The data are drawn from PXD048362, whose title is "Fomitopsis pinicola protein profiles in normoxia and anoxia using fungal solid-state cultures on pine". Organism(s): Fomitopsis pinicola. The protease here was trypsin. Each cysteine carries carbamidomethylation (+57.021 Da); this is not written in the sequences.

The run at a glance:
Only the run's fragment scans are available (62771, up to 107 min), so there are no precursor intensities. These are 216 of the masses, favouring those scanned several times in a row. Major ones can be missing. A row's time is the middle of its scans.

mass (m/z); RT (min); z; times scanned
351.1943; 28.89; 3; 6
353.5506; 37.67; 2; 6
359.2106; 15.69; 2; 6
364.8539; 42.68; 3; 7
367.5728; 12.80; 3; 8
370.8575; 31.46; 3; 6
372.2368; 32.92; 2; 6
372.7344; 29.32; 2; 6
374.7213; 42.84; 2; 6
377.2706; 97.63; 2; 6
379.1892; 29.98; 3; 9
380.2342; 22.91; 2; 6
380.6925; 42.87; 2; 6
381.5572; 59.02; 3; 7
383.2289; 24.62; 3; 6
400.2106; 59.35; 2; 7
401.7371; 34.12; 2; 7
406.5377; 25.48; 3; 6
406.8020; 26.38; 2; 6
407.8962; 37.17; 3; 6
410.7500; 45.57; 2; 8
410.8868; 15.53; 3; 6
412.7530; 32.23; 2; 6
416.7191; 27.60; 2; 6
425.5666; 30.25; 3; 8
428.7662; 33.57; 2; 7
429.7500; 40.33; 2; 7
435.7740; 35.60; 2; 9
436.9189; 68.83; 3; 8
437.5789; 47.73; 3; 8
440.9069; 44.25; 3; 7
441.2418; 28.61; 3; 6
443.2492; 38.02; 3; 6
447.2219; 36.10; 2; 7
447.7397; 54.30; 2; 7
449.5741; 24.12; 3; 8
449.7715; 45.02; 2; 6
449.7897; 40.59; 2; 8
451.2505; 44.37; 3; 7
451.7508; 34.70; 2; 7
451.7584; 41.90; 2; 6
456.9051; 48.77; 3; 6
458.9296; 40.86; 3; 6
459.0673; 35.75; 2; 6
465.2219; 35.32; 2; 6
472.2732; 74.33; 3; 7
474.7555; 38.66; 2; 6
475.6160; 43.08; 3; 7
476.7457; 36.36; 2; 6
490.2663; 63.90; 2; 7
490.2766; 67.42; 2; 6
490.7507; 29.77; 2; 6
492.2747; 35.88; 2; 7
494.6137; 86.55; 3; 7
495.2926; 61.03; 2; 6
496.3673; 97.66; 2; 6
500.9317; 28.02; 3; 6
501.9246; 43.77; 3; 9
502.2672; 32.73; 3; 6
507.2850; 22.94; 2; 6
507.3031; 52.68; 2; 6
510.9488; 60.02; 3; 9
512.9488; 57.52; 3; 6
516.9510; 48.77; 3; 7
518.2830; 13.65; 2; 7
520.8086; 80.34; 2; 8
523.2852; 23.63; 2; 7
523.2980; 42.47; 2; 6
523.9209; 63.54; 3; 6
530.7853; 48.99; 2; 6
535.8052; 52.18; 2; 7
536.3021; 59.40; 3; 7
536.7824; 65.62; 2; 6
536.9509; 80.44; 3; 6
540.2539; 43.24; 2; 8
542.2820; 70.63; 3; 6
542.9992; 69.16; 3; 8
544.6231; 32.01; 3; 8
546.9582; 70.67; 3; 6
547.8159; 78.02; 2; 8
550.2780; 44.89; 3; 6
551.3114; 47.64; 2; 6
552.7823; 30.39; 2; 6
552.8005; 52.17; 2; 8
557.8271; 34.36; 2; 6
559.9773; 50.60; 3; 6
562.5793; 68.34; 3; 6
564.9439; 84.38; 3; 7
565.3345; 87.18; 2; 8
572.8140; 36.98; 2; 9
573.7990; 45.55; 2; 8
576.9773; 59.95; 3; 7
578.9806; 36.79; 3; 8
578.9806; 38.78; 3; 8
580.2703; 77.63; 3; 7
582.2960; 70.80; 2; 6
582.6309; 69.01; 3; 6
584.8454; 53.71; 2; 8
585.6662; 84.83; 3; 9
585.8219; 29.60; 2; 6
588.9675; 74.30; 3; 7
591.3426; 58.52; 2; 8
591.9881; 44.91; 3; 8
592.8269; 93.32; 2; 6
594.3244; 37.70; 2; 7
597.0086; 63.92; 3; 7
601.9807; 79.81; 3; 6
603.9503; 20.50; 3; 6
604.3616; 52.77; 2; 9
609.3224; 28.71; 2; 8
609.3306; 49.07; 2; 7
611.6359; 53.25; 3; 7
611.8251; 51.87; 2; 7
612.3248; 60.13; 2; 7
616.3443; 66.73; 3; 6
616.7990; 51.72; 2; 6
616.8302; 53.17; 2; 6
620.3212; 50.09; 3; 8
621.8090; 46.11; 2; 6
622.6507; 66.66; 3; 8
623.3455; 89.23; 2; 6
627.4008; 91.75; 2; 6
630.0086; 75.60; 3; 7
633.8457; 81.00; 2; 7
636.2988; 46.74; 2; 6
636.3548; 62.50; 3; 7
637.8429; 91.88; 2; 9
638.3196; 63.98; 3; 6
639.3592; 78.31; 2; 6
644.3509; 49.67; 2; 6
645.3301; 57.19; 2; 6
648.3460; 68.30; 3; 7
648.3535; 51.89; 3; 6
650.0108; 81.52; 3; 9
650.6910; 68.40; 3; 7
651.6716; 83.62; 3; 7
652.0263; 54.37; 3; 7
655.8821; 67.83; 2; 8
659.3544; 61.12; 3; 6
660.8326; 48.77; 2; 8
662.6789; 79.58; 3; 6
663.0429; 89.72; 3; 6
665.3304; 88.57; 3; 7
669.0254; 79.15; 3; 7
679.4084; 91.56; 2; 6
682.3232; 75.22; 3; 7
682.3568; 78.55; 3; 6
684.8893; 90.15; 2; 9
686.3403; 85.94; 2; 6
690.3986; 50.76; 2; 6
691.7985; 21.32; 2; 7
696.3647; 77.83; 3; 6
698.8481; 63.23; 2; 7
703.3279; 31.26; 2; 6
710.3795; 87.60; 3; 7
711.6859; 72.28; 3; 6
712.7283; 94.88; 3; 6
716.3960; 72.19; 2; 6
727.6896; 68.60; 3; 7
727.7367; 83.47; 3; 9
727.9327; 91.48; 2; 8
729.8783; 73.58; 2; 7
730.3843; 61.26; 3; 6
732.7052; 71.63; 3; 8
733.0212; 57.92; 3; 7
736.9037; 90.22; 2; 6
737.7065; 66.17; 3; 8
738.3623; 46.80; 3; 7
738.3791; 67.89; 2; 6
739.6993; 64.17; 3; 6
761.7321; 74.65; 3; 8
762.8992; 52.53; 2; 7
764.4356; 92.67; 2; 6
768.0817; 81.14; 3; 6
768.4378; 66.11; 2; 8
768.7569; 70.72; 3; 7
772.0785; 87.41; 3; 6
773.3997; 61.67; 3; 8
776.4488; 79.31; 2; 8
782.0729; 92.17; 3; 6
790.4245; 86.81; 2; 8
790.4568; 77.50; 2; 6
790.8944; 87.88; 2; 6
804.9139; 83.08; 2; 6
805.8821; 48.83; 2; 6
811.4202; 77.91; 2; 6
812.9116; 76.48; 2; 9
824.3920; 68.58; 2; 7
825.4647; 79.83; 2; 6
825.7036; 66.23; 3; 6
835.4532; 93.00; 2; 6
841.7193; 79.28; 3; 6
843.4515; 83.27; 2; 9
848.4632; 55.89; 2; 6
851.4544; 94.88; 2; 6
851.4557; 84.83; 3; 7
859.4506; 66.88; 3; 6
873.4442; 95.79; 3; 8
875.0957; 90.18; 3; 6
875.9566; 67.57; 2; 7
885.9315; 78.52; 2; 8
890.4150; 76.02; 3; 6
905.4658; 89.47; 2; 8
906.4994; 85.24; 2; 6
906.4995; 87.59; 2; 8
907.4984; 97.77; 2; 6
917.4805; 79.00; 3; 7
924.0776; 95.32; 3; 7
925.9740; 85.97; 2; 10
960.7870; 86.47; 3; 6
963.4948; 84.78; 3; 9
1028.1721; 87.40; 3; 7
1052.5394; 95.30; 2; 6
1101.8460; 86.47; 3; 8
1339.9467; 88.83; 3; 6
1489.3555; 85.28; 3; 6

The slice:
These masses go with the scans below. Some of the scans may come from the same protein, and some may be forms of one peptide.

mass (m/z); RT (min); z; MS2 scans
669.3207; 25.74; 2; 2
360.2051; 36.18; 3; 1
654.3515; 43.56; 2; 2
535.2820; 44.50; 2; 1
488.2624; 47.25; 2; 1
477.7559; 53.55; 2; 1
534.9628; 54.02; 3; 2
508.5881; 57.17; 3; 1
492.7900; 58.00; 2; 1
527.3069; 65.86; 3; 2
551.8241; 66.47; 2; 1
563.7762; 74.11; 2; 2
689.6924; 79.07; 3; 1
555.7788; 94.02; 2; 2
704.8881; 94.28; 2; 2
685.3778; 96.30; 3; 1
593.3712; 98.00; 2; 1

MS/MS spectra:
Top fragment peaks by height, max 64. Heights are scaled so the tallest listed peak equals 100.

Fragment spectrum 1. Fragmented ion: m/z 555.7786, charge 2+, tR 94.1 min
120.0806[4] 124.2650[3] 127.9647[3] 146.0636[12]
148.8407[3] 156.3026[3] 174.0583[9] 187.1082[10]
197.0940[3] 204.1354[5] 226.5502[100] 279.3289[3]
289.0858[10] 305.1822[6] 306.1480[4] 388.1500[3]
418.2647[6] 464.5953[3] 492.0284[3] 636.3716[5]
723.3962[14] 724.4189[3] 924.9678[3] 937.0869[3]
Labelled peaks:
204.1354 → y2 +GK
305.1822 → y3 +T
418.2647 → y4 +L
636.3716 → y6 +FA
723.3962 → y7 +S
174.0583 → b1 +(+42.01)-M
289.0858 → b2 +D
388.1500 → b3 +V
187.1082 → y2-NH3
146.0636 → a1
120.0806 → imm(F)
Proposed sequence: (+42.01)-MDVSFALTGK (confidence 99%)
Protein: Proteasome subunit beta (FOMPIDRAFT_150898, S8FPX2, Fomitopsis schrenkii)

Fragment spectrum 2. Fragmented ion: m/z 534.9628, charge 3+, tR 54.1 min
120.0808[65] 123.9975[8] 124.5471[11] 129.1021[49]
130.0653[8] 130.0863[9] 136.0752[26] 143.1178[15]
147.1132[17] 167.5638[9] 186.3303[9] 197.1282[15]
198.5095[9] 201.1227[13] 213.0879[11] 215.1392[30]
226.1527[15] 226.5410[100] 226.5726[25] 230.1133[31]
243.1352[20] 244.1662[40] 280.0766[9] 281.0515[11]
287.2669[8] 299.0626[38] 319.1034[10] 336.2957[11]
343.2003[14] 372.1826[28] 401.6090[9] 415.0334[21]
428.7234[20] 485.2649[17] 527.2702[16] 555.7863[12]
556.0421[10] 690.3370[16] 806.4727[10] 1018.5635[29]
Labelled peaks:
147.1132 → y1 +K
244.1662 → y2 +P
806.4727 → y7
1018.5635 → y9 +PD
243.1352 → b2 +LE
129.1021 → y1-H2O
130.0863 → y1-NH3
215.1392 → a2
343.2003 → TQL internal
120.0808 → imm(F)
Proposed sequence: LETQLPDFSVTKPK (confidence 90%)
Protein: Meiotically up-regulated protein Msb1/Mug8 domain-containing protein (FOMPIDRAFT_1060869, S8E7G0, Fomitopsis schrenkii)

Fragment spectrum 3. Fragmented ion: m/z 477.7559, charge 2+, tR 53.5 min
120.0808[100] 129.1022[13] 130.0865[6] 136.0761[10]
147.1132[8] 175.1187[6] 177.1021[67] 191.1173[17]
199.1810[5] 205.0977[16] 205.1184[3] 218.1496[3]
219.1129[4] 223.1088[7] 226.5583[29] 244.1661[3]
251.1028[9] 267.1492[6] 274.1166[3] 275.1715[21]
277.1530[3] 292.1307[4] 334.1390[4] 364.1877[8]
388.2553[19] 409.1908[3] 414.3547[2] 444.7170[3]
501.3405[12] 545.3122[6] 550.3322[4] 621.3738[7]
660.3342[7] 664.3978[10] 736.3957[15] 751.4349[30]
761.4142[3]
Labelled peaks:
175.1187 → y1 +R
550.3322 → y4 +LYV
621.3738 → y5 +A
736.3957 → y6 +D
219.1129 → b2 +AF
334.1390 → b3 +D
191.1173 → a2
120.0808 → imm(F)
136.0761 → imm(Y)
Proposed sequence: AFDALYVR (confidence 98%)
Protein: Meiotically up-regulated protein Msb1/Mug8 domain-containing protein (FOMPIDRAFT_1060869, S8E7G0, Fomitopsis schrenkii)
Apparently also in the isolation window: GFSYIIGAK/2 at m/z 478.27, with y1 147.1132, b2 205.0977, y2 218.1496, y3 275.1715, b3 292.1307, y4 388.2553, y5 501.3405, y6 664.3978, y7 751.4349

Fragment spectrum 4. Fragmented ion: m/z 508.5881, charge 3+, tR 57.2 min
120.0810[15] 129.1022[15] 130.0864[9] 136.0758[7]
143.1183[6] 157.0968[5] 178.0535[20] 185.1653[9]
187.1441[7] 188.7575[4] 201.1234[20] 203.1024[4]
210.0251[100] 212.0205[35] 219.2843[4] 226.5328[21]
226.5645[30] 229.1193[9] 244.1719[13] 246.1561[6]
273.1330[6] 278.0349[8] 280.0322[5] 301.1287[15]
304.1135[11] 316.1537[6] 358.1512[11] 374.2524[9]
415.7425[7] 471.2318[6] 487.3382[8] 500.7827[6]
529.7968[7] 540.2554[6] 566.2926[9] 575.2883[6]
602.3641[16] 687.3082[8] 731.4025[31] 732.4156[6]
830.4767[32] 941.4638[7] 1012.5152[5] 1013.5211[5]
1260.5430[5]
Labelled peaks:
566.2926 → y4
941.4638 → y7 +DIF
471.2318 → y7^2
1012.5152 → y8 +A
575.2883 → y9^2 +H
203.1024 → b2 +TT
120.0810 → imm(F)
136.0758 → imm(Y)
1013.5211 → y8 13C
Proposed sequence: TTATHADIFDIYR (confidence 90%)
Protein: tRNA (guanine(26)-N(2))-dimethyltransferase (FOMPIDRAFT_133734, S8FYP2, Fomitopsis schrenkii)

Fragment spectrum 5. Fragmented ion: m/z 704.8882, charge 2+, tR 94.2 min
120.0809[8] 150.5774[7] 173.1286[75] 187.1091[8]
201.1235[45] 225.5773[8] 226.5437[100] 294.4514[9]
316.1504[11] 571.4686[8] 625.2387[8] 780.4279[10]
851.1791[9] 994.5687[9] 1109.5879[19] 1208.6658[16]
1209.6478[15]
Labelled peaks:
780.4279 → y7
994.5687 → y9 +TL
1109.5879 → y10 +D
1208.6658 → y11 +V
201.1235 → b2 +TV
187.1091 → y2-NH3
173.1286 → a2
316.1504 → VDT internal
120.0809 → imm(F)
Proposed sequence: TVVDTLFNTITGK (confidence 90%)
Protein: UDP-glucose 6-dehydrogenase (FOMPIDRAFT_79828, S8DQE8, Fomitopsis schrenkii)

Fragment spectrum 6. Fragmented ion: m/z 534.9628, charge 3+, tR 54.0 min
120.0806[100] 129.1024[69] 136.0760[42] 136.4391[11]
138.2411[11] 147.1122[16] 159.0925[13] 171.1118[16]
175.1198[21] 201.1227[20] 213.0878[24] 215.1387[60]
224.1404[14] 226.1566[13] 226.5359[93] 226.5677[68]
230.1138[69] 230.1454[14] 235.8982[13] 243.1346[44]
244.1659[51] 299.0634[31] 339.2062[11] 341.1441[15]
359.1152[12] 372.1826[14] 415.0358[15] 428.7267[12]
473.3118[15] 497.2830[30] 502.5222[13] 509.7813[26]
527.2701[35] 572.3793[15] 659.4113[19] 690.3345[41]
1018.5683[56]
The same precursor as scan 2 and at about the same time. The peaks in common include that scan's b2, y1, y2 and y9.
Labelled peaks:
147.1122 → y1 +K
244.1659 → y2 +P
473.3118 → y4 +TK
572.3793 → y5 +V
659.4113 → y6 +S
1018.5683 → y9 +PDF
509.7813 → y9^2
243.1346 → b2 +LE
129.1024 → y1-H2O
226.1566 → y2-H2O
215.1387 → a2
339.2062 → QLP internal
120.0806 → imm(F)
Proposed sequence: LETQLPDFSVTKPK (confidence 99%)
Protein: Meiotically up-regulated protein Msb1/Mug8 domain-containing protein (FOMPIDRAFT_1060869, S8E7G0, Fomitopsis schrenkii)

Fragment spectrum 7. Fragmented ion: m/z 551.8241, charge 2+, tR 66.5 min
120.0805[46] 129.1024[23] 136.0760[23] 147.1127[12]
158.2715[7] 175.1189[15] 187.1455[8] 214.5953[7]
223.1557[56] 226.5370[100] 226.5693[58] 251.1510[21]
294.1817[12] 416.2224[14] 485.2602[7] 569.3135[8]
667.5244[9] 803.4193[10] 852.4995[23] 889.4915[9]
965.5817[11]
Labelled peaks:
147.1127 → y1 +K
294.1817 → y2 +F
569.3135 → y5 +GFA
852.4995 → y8 +AVL
965.5817 → y9 +I
251.1510 → b2 +HI
129.1024 → y1-H2O
223.1557 → a2
120.0805 → imm(F)
Proposed sequence: HIAVLGFAFK (confidence 99%)
Protein: UDP-glucose 6-dehydrogenase (FOMPIDRAFT_79828, S8DQE8, Fomitopsis schrenkii)

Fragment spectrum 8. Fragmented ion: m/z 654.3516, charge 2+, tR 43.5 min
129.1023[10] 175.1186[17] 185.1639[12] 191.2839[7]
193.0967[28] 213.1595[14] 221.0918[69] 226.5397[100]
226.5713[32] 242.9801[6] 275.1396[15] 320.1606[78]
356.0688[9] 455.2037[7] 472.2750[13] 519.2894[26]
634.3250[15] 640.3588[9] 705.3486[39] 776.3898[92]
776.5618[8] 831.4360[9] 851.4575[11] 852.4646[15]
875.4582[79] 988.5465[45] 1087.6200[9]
Labelled peaks:
175.1186 → y1 +R
519.2894 → y5
705.3486 → y7 +AD
776.3898 → y8 +A
875.4582 → y9 +V
988.5465 → y10 +I
1087.6200 → y11 +V
221.0918 → b2 +GY
320.1606 → b3 +V
193.0967 → a2
185.1639 → VI-CO internal
213.1595 → VI internal
Proposed sequence: GYVIVAADTTAAR (confidence 99%)
Protein: Proteasome subunit beta (FOMPIDRAFT_150898, S8FPX2, Fomitopsis schrenkii)

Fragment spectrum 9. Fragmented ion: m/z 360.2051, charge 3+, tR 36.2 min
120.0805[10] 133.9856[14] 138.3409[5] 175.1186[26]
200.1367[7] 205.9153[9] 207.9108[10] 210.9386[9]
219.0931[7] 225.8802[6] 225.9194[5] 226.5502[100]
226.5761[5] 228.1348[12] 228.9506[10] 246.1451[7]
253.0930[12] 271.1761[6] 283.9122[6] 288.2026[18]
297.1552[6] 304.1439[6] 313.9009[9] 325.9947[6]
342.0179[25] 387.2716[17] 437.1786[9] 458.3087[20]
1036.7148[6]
Labelled peaks:
175.1186 → y1 +R
288.2026 → y2 +L
387.2716 → y3 +V
458.3087 → y4 +A
437.1786 → b4
219.0931 → b4^2
271.1761 → y2-NH3
304.1439 → b3-H2O
Proposed sequence: SPHDLAAVLR (confidence 99%)
Protein: Meiotically up-regulated protein Msb1/Mug8 domain-containing protein (FOMPIDRAFT_1060869, S8E7G0, Fomitopsis schrenkii)

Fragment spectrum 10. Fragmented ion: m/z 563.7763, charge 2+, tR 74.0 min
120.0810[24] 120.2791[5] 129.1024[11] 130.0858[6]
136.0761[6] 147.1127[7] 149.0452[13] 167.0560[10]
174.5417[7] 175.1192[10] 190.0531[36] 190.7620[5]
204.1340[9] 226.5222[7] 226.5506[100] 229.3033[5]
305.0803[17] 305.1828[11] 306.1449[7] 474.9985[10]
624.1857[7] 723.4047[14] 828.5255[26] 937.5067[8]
Compared with scan 1, the neutral mass is about 16.00 Da heavier. The peaks in common include that scan's y2, y3 and y7. Shifted by that mass: that scan's b1 to 190.0531, b2 to 305.0803.
Labelled peaks:
147.1127 → y1 +K
204.1340 → y2 +G
305.1828 → y3 +T
723.4047 → y7
937.5067 → y9 +DV
190.0531 → b1 +(+42.01)-M(+15.99)
305.0803 → b2 +D
129.1024 → y1-H2O
130.0858 → y1-NH3
306.1449 → SFA internal
120.0810 → imm(F)
Proposed sequence: (+42.01)-M(+15.99)DVSFALTGK (confidence 99%)
Protein: Proteasome subunit beta (FOMPIDRAFT_150898, S8FPX2, Fomitopsis schrenkii)

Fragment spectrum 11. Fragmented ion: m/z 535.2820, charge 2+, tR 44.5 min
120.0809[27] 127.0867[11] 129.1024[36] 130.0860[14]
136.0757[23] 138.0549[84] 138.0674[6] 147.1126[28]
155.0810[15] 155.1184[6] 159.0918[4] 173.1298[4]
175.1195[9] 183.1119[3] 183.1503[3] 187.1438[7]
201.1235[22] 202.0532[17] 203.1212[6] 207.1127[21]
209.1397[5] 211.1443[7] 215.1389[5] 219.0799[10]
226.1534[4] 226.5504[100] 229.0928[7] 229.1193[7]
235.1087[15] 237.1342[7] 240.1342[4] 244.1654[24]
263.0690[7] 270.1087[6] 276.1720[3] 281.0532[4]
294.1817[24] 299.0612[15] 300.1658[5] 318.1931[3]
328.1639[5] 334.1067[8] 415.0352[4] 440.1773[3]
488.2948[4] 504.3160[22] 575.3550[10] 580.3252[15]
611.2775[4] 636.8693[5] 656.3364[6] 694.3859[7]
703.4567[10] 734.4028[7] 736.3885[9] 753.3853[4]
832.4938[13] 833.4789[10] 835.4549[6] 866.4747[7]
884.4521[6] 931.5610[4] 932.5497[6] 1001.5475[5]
Labelled peaks:
147.1126 → y1 +K
244.1654 → y2 +P
736.3885 → y6
835.4549 → y7 +V
235.1087 → b2 +AY
129.1024 → y1-H2O
130.0860 → y1-NH3
226.1534 → y2-H2O
207.1127 → a2
136.0757 → imm(Y)
Proposed sequence: AYVTIYDPK (confidence 95%)
Protein: UDP-glucose 6-dehydrogenase (FOMPIDRAFT_79828, S8DQE8, Fomitopsis schrenkii)
Apparently also in the isolation window: AM(+15.99)DLGGNVEKAPIFK/3 at m/z 535.95, with b2 219.0799, y2 294.1817, b3 334.1067, y4 504.3160, y5 575.3550, y7 832.4938, y8 931.5610

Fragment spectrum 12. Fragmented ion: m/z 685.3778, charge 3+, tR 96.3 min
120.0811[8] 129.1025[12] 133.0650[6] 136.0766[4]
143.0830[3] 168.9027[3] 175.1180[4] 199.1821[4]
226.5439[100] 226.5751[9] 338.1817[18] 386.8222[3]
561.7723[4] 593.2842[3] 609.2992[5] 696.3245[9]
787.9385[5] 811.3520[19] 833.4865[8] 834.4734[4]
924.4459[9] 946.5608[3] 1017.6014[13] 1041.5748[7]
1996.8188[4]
Labelled peaks:
175.1180 → y1 +R
338.1817 → y2 +Y
609.2992 → y5 +GVD
696.3245 → y6 +S
811.3520 → y7 +D
924.4459 → y8 +L
833.4865 → b7
946.5608 → b8 +L
1017.6014 → b9 +A
120.0811 → imm(F)
136.0766 → imm(Y)
Proposed sequence: KLIETTFLALLDSGVDYR (confidence 99%)
Protein: Polyketide synthase (DAEQUDRAFT_752280, A0A165MSR6, Daedalea quercina)

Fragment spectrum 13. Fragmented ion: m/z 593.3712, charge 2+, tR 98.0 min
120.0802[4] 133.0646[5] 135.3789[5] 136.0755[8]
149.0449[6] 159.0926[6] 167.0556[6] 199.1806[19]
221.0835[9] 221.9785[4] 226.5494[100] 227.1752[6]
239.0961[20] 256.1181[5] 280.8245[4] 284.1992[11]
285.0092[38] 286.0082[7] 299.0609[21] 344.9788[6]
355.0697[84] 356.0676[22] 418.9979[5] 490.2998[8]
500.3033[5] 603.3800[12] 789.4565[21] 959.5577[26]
Labelled peaks:
490.2998 → y4
603.3800 → y5 +L
789.4565 → y6 +W
959.5577 → y8 +GL
227.1752 → b2 +LL
284.1992 → b3 +G
199.1806 → a2
159.0926 → imm(W)
Proposed sequence: LLGLWLLTTR (confidence 99%)
Protein: Meiotically up-regulated protein Msb1/Mug8 domain-containing protein (FOMPIDRAFT_1060869, S8E7G0, Fomitopsis schrenkii)

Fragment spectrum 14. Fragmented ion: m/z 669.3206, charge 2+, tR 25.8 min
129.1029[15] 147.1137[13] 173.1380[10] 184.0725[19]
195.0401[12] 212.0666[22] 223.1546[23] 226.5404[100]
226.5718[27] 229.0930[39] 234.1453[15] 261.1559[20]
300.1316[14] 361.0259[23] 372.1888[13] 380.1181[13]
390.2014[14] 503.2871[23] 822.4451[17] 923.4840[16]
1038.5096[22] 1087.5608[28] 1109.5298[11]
Labelled peaks:
147.1137 → y1 +K
261.1559 → y2 +N
390.2014 → y3 +E
503.2871 → y4 +I
822.4451 → y7 +GYV
923.4840 → y8 +T
1038.5096 → y9 +D
1109.5298 → y10 +A
229.0930 → b2 +NN
300.1316 → b3 +A
129.1029 → y1-H2O
372.1888 → y3-H2O
212.0666 → b2-NH3
Proposed sequence: NNADTGYVIENK (confidence 99%)
Protein: Ricin B lectin domain-containing protein (FOMPIDRAFT_82407, S8F7Y0, Fomitopsis schrenkii)

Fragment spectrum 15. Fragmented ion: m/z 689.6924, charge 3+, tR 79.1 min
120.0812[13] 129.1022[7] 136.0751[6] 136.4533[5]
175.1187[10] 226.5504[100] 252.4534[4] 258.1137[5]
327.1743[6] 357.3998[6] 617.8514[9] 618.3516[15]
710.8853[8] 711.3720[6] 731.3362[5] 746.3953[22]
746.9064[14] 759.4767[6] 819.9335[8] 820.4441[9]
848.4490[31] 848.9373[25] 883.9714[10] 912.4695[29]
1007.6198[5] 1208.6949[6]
Labelled peaks:
175.1187 → y1 +R
617.8514 → y10^2
710.8853 → y12^2 +AD
746.3953 → y13^2 +A
819.9335 → y14^2 +F
848.4490 → y15^2 +G
883.9714 → y16^2 +A
912.4695 → y17^2 +G
120.0812 → imm(F)
136.0751 → imm(Y)
Proposed sequence: SGVGAGFAADLNYVELATRR (confidence 90%)
Protein: UDP-glucose 6-dehydrogenase (FOMPIDRAFT_79828, S8DQE8, Fomitopsis schrenkii)

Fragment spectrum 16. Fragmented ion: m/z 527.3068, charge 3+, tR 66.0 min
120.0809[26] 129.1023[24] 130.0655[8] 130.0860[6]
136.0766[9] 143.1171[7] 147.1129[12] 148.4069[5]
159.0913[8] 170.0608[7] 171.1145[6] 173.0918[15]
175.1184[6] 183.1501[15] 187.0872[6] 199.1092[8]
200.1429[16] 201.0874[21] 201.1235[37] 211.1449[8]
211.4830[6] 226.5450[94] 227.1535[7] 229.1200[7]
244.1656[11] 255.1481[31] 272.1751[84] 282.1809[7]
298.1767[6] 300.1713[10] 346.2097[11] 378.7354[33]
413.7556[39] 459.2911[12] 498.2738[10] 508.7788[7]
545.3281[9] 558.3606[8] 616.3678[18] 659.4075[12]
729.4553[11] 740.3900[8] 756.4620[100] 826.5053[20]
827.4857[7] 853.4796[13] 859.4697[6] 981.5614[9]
Labelled peaks:
175.1184 → y1 +R
272.1751 → y2 +P
498.2738 → y4 +PE
740.3900 → y6 +EI
853.4796 → y7 +L
981.5614 → y8 +K
201.0874 → b2 +AE
255.1481 → y2-NH3
173.0918 → a2
Proposed sequence: AELATIKLEIPEPR (confidence 99%)
Protein: Meiotically up-regulated protein Msb1/Mug8 domain-containing protein (FOMPIDRAFT_1060869, S8E7G0, Fomitopsis schrenkii)

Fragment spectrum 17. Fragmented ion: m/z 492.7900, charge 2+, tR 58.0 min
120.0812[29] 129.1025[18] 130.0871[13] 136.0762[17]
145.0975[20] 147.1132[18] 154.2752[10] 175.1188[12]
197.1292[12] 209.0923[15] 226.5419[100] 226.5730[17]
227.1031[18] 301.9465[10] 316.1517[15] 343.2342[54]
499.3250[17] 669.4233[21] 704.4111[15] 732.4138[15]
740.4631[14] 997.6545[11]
Labelled peaks:
147.1132 → y1 +K
343.2342 → y3 +PV
499.3250 → y5 +GV
669.4233 → y7 +GL
740.4631 → y8 +A
316.1517 → b3 +(+42.01)-TTA
129.1025 → y1-H2O
130.0871 → y1-NH3
227.1031 → b2-H2O
Proposed sequence: (+42.01)-TTAGLGVPVK (confidence 99%)
Protein: Small nuclear ribonucleoprotein Sm D3 (FOMPIDRAFT_1045896, S8EK52, Fomitopsis schrenkii)

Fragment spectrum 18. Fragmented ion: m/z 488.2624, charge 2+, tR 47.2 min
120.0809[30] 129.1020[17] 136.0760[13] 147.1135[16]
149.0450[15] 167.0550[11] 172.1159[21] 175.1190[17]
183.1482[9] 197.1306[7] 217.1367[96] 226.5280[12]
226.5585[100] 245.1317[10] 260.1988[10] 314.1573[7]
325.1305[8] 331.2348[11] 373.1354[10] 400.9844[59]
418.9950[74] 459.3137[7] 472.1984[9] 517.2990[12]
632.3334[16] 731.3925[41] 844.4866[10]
Labelled peaks:
147.1135 → y1 +K
260.1988 → y2 +L
331.2348 → y3 +A
517.2990 → y5 +AD
632.3334 → y6 +D
731.3925 → y7 +V
844.4866 → y8 +I
245.1317 → b2 +MI
129.1020 → y1-H2O
217.1367 → a2
373.1354 → DADA internal
Proposed sequence: MIVDADALK (confidence 99%)
Protein: UDP-glucose 6-dehydrogenase (FOMPIDRAFT_79828, S8DQE8, Fomitopsis schrenkii)

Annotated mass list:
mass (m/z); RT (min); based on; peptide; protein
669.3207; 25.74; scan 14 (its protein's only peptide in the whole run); NNADTGYVIENK; Ricin B lectin domain-containing protein (S8F7Y0) (rests on one peptide)
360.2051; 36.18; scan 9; SPHDLAAVLR; Meiotically up-regulated protein Msb1/Mug8 domain-containing protein (S8E7G0)
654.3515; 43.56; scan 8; GYVIVAADTTAAR; Proteasome subunit beta (S8FPX2)
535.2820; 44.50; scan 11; AYVTIYDPK; UDP-glucose 6-dehydrogenase (S8DQE8)
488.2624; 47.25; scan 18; MIVDADALK; UDP-glucose 6-dehydrogenase (S8DQE8)
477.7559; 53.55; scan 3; AFDALYVR; Meiotically up-regulated protein Msb1/Mug8 domain-containing protein (S8E7G0)
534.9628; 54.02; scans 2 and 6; LETQLPDFSVTKPK; Meiotically up-regulated protein Msb1/Mug8 domain-containing protein (S8E7G0)
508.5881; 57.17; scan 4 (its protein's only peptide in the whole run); TTATHADIFDIYR; tRNA (guanine(26)-N(2))-dimethyltransferase (S8FYP2) (rests on one peptide)
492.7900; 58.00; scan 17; (+42.01)-TTAGLGVPVK; Small nuclear ribonucleoprotein Sm D3 (S8EK52)
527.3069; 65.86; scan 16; AELATIKLEIPEPR; Meiotically up-regulated protein Msb1/Mug8 domain-containing protein (S8E7G0)
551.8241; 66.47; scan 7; HIAVLGFAFK; UDP-glucose 6-dehydrogenase (S8DQE8)
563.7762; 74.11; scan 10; (+42.01)-M(+15.99)DVSFALTGK; Proteasome subunit beta (S8FPX2)
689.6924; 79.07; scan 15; SGVGAGFAADLNYVELATRR; UDP-glucose 6-dehydrogenase (S8DQE8)
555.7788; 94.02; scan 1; (+42.01)-MDVSFALTGK; Proteasome subunit beta (S8FPX2)
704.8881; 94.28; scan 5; TVVDTLFNTITGK; UDP-glucose 6-dehydrogenase (S8DQE8)
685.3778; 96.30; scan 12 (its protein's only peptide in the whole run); KLIETTFLALLDSGVDYR; Polyketide synthase (A0A165MSR6) (rests on one peptide)
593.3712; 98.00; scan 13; LLGLWLLTTR; Meiotically up-regulated protein Msb1/Mug8 domain-containing protein (S8E7G0)

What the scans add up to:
- Scans 1, 8 and 10: 2 peptides of Proteasome subunit beta (FOMPIDRAFT_150898, S8FPX2, Fomitopsis schrenkii). These scans cover residues 1-23 of its 194 residues.
- Scans 2, 3, 6, 9, 13 and 16: 5 peptides of Meiotically up-regulated protein Msb1/Mug8 domain-containing protein (FOMPIDRAFT_1060869, S8E7G0, Fomitopsis schrenkii). These scans cover residues 213-222, 307-316, 388-409 and 482-495 of its 1129 residues.
- Scans 5, 7, 11, 15 and 18: 5 peptides of UDP-glucose 6-dehydrogenase (FOMPIDRAFT_79828, S8DQE8, Fomitopsis schrenkii). These scans cover residues 100-119, 321-343, 366-374 and 448-456 of its 471 residues.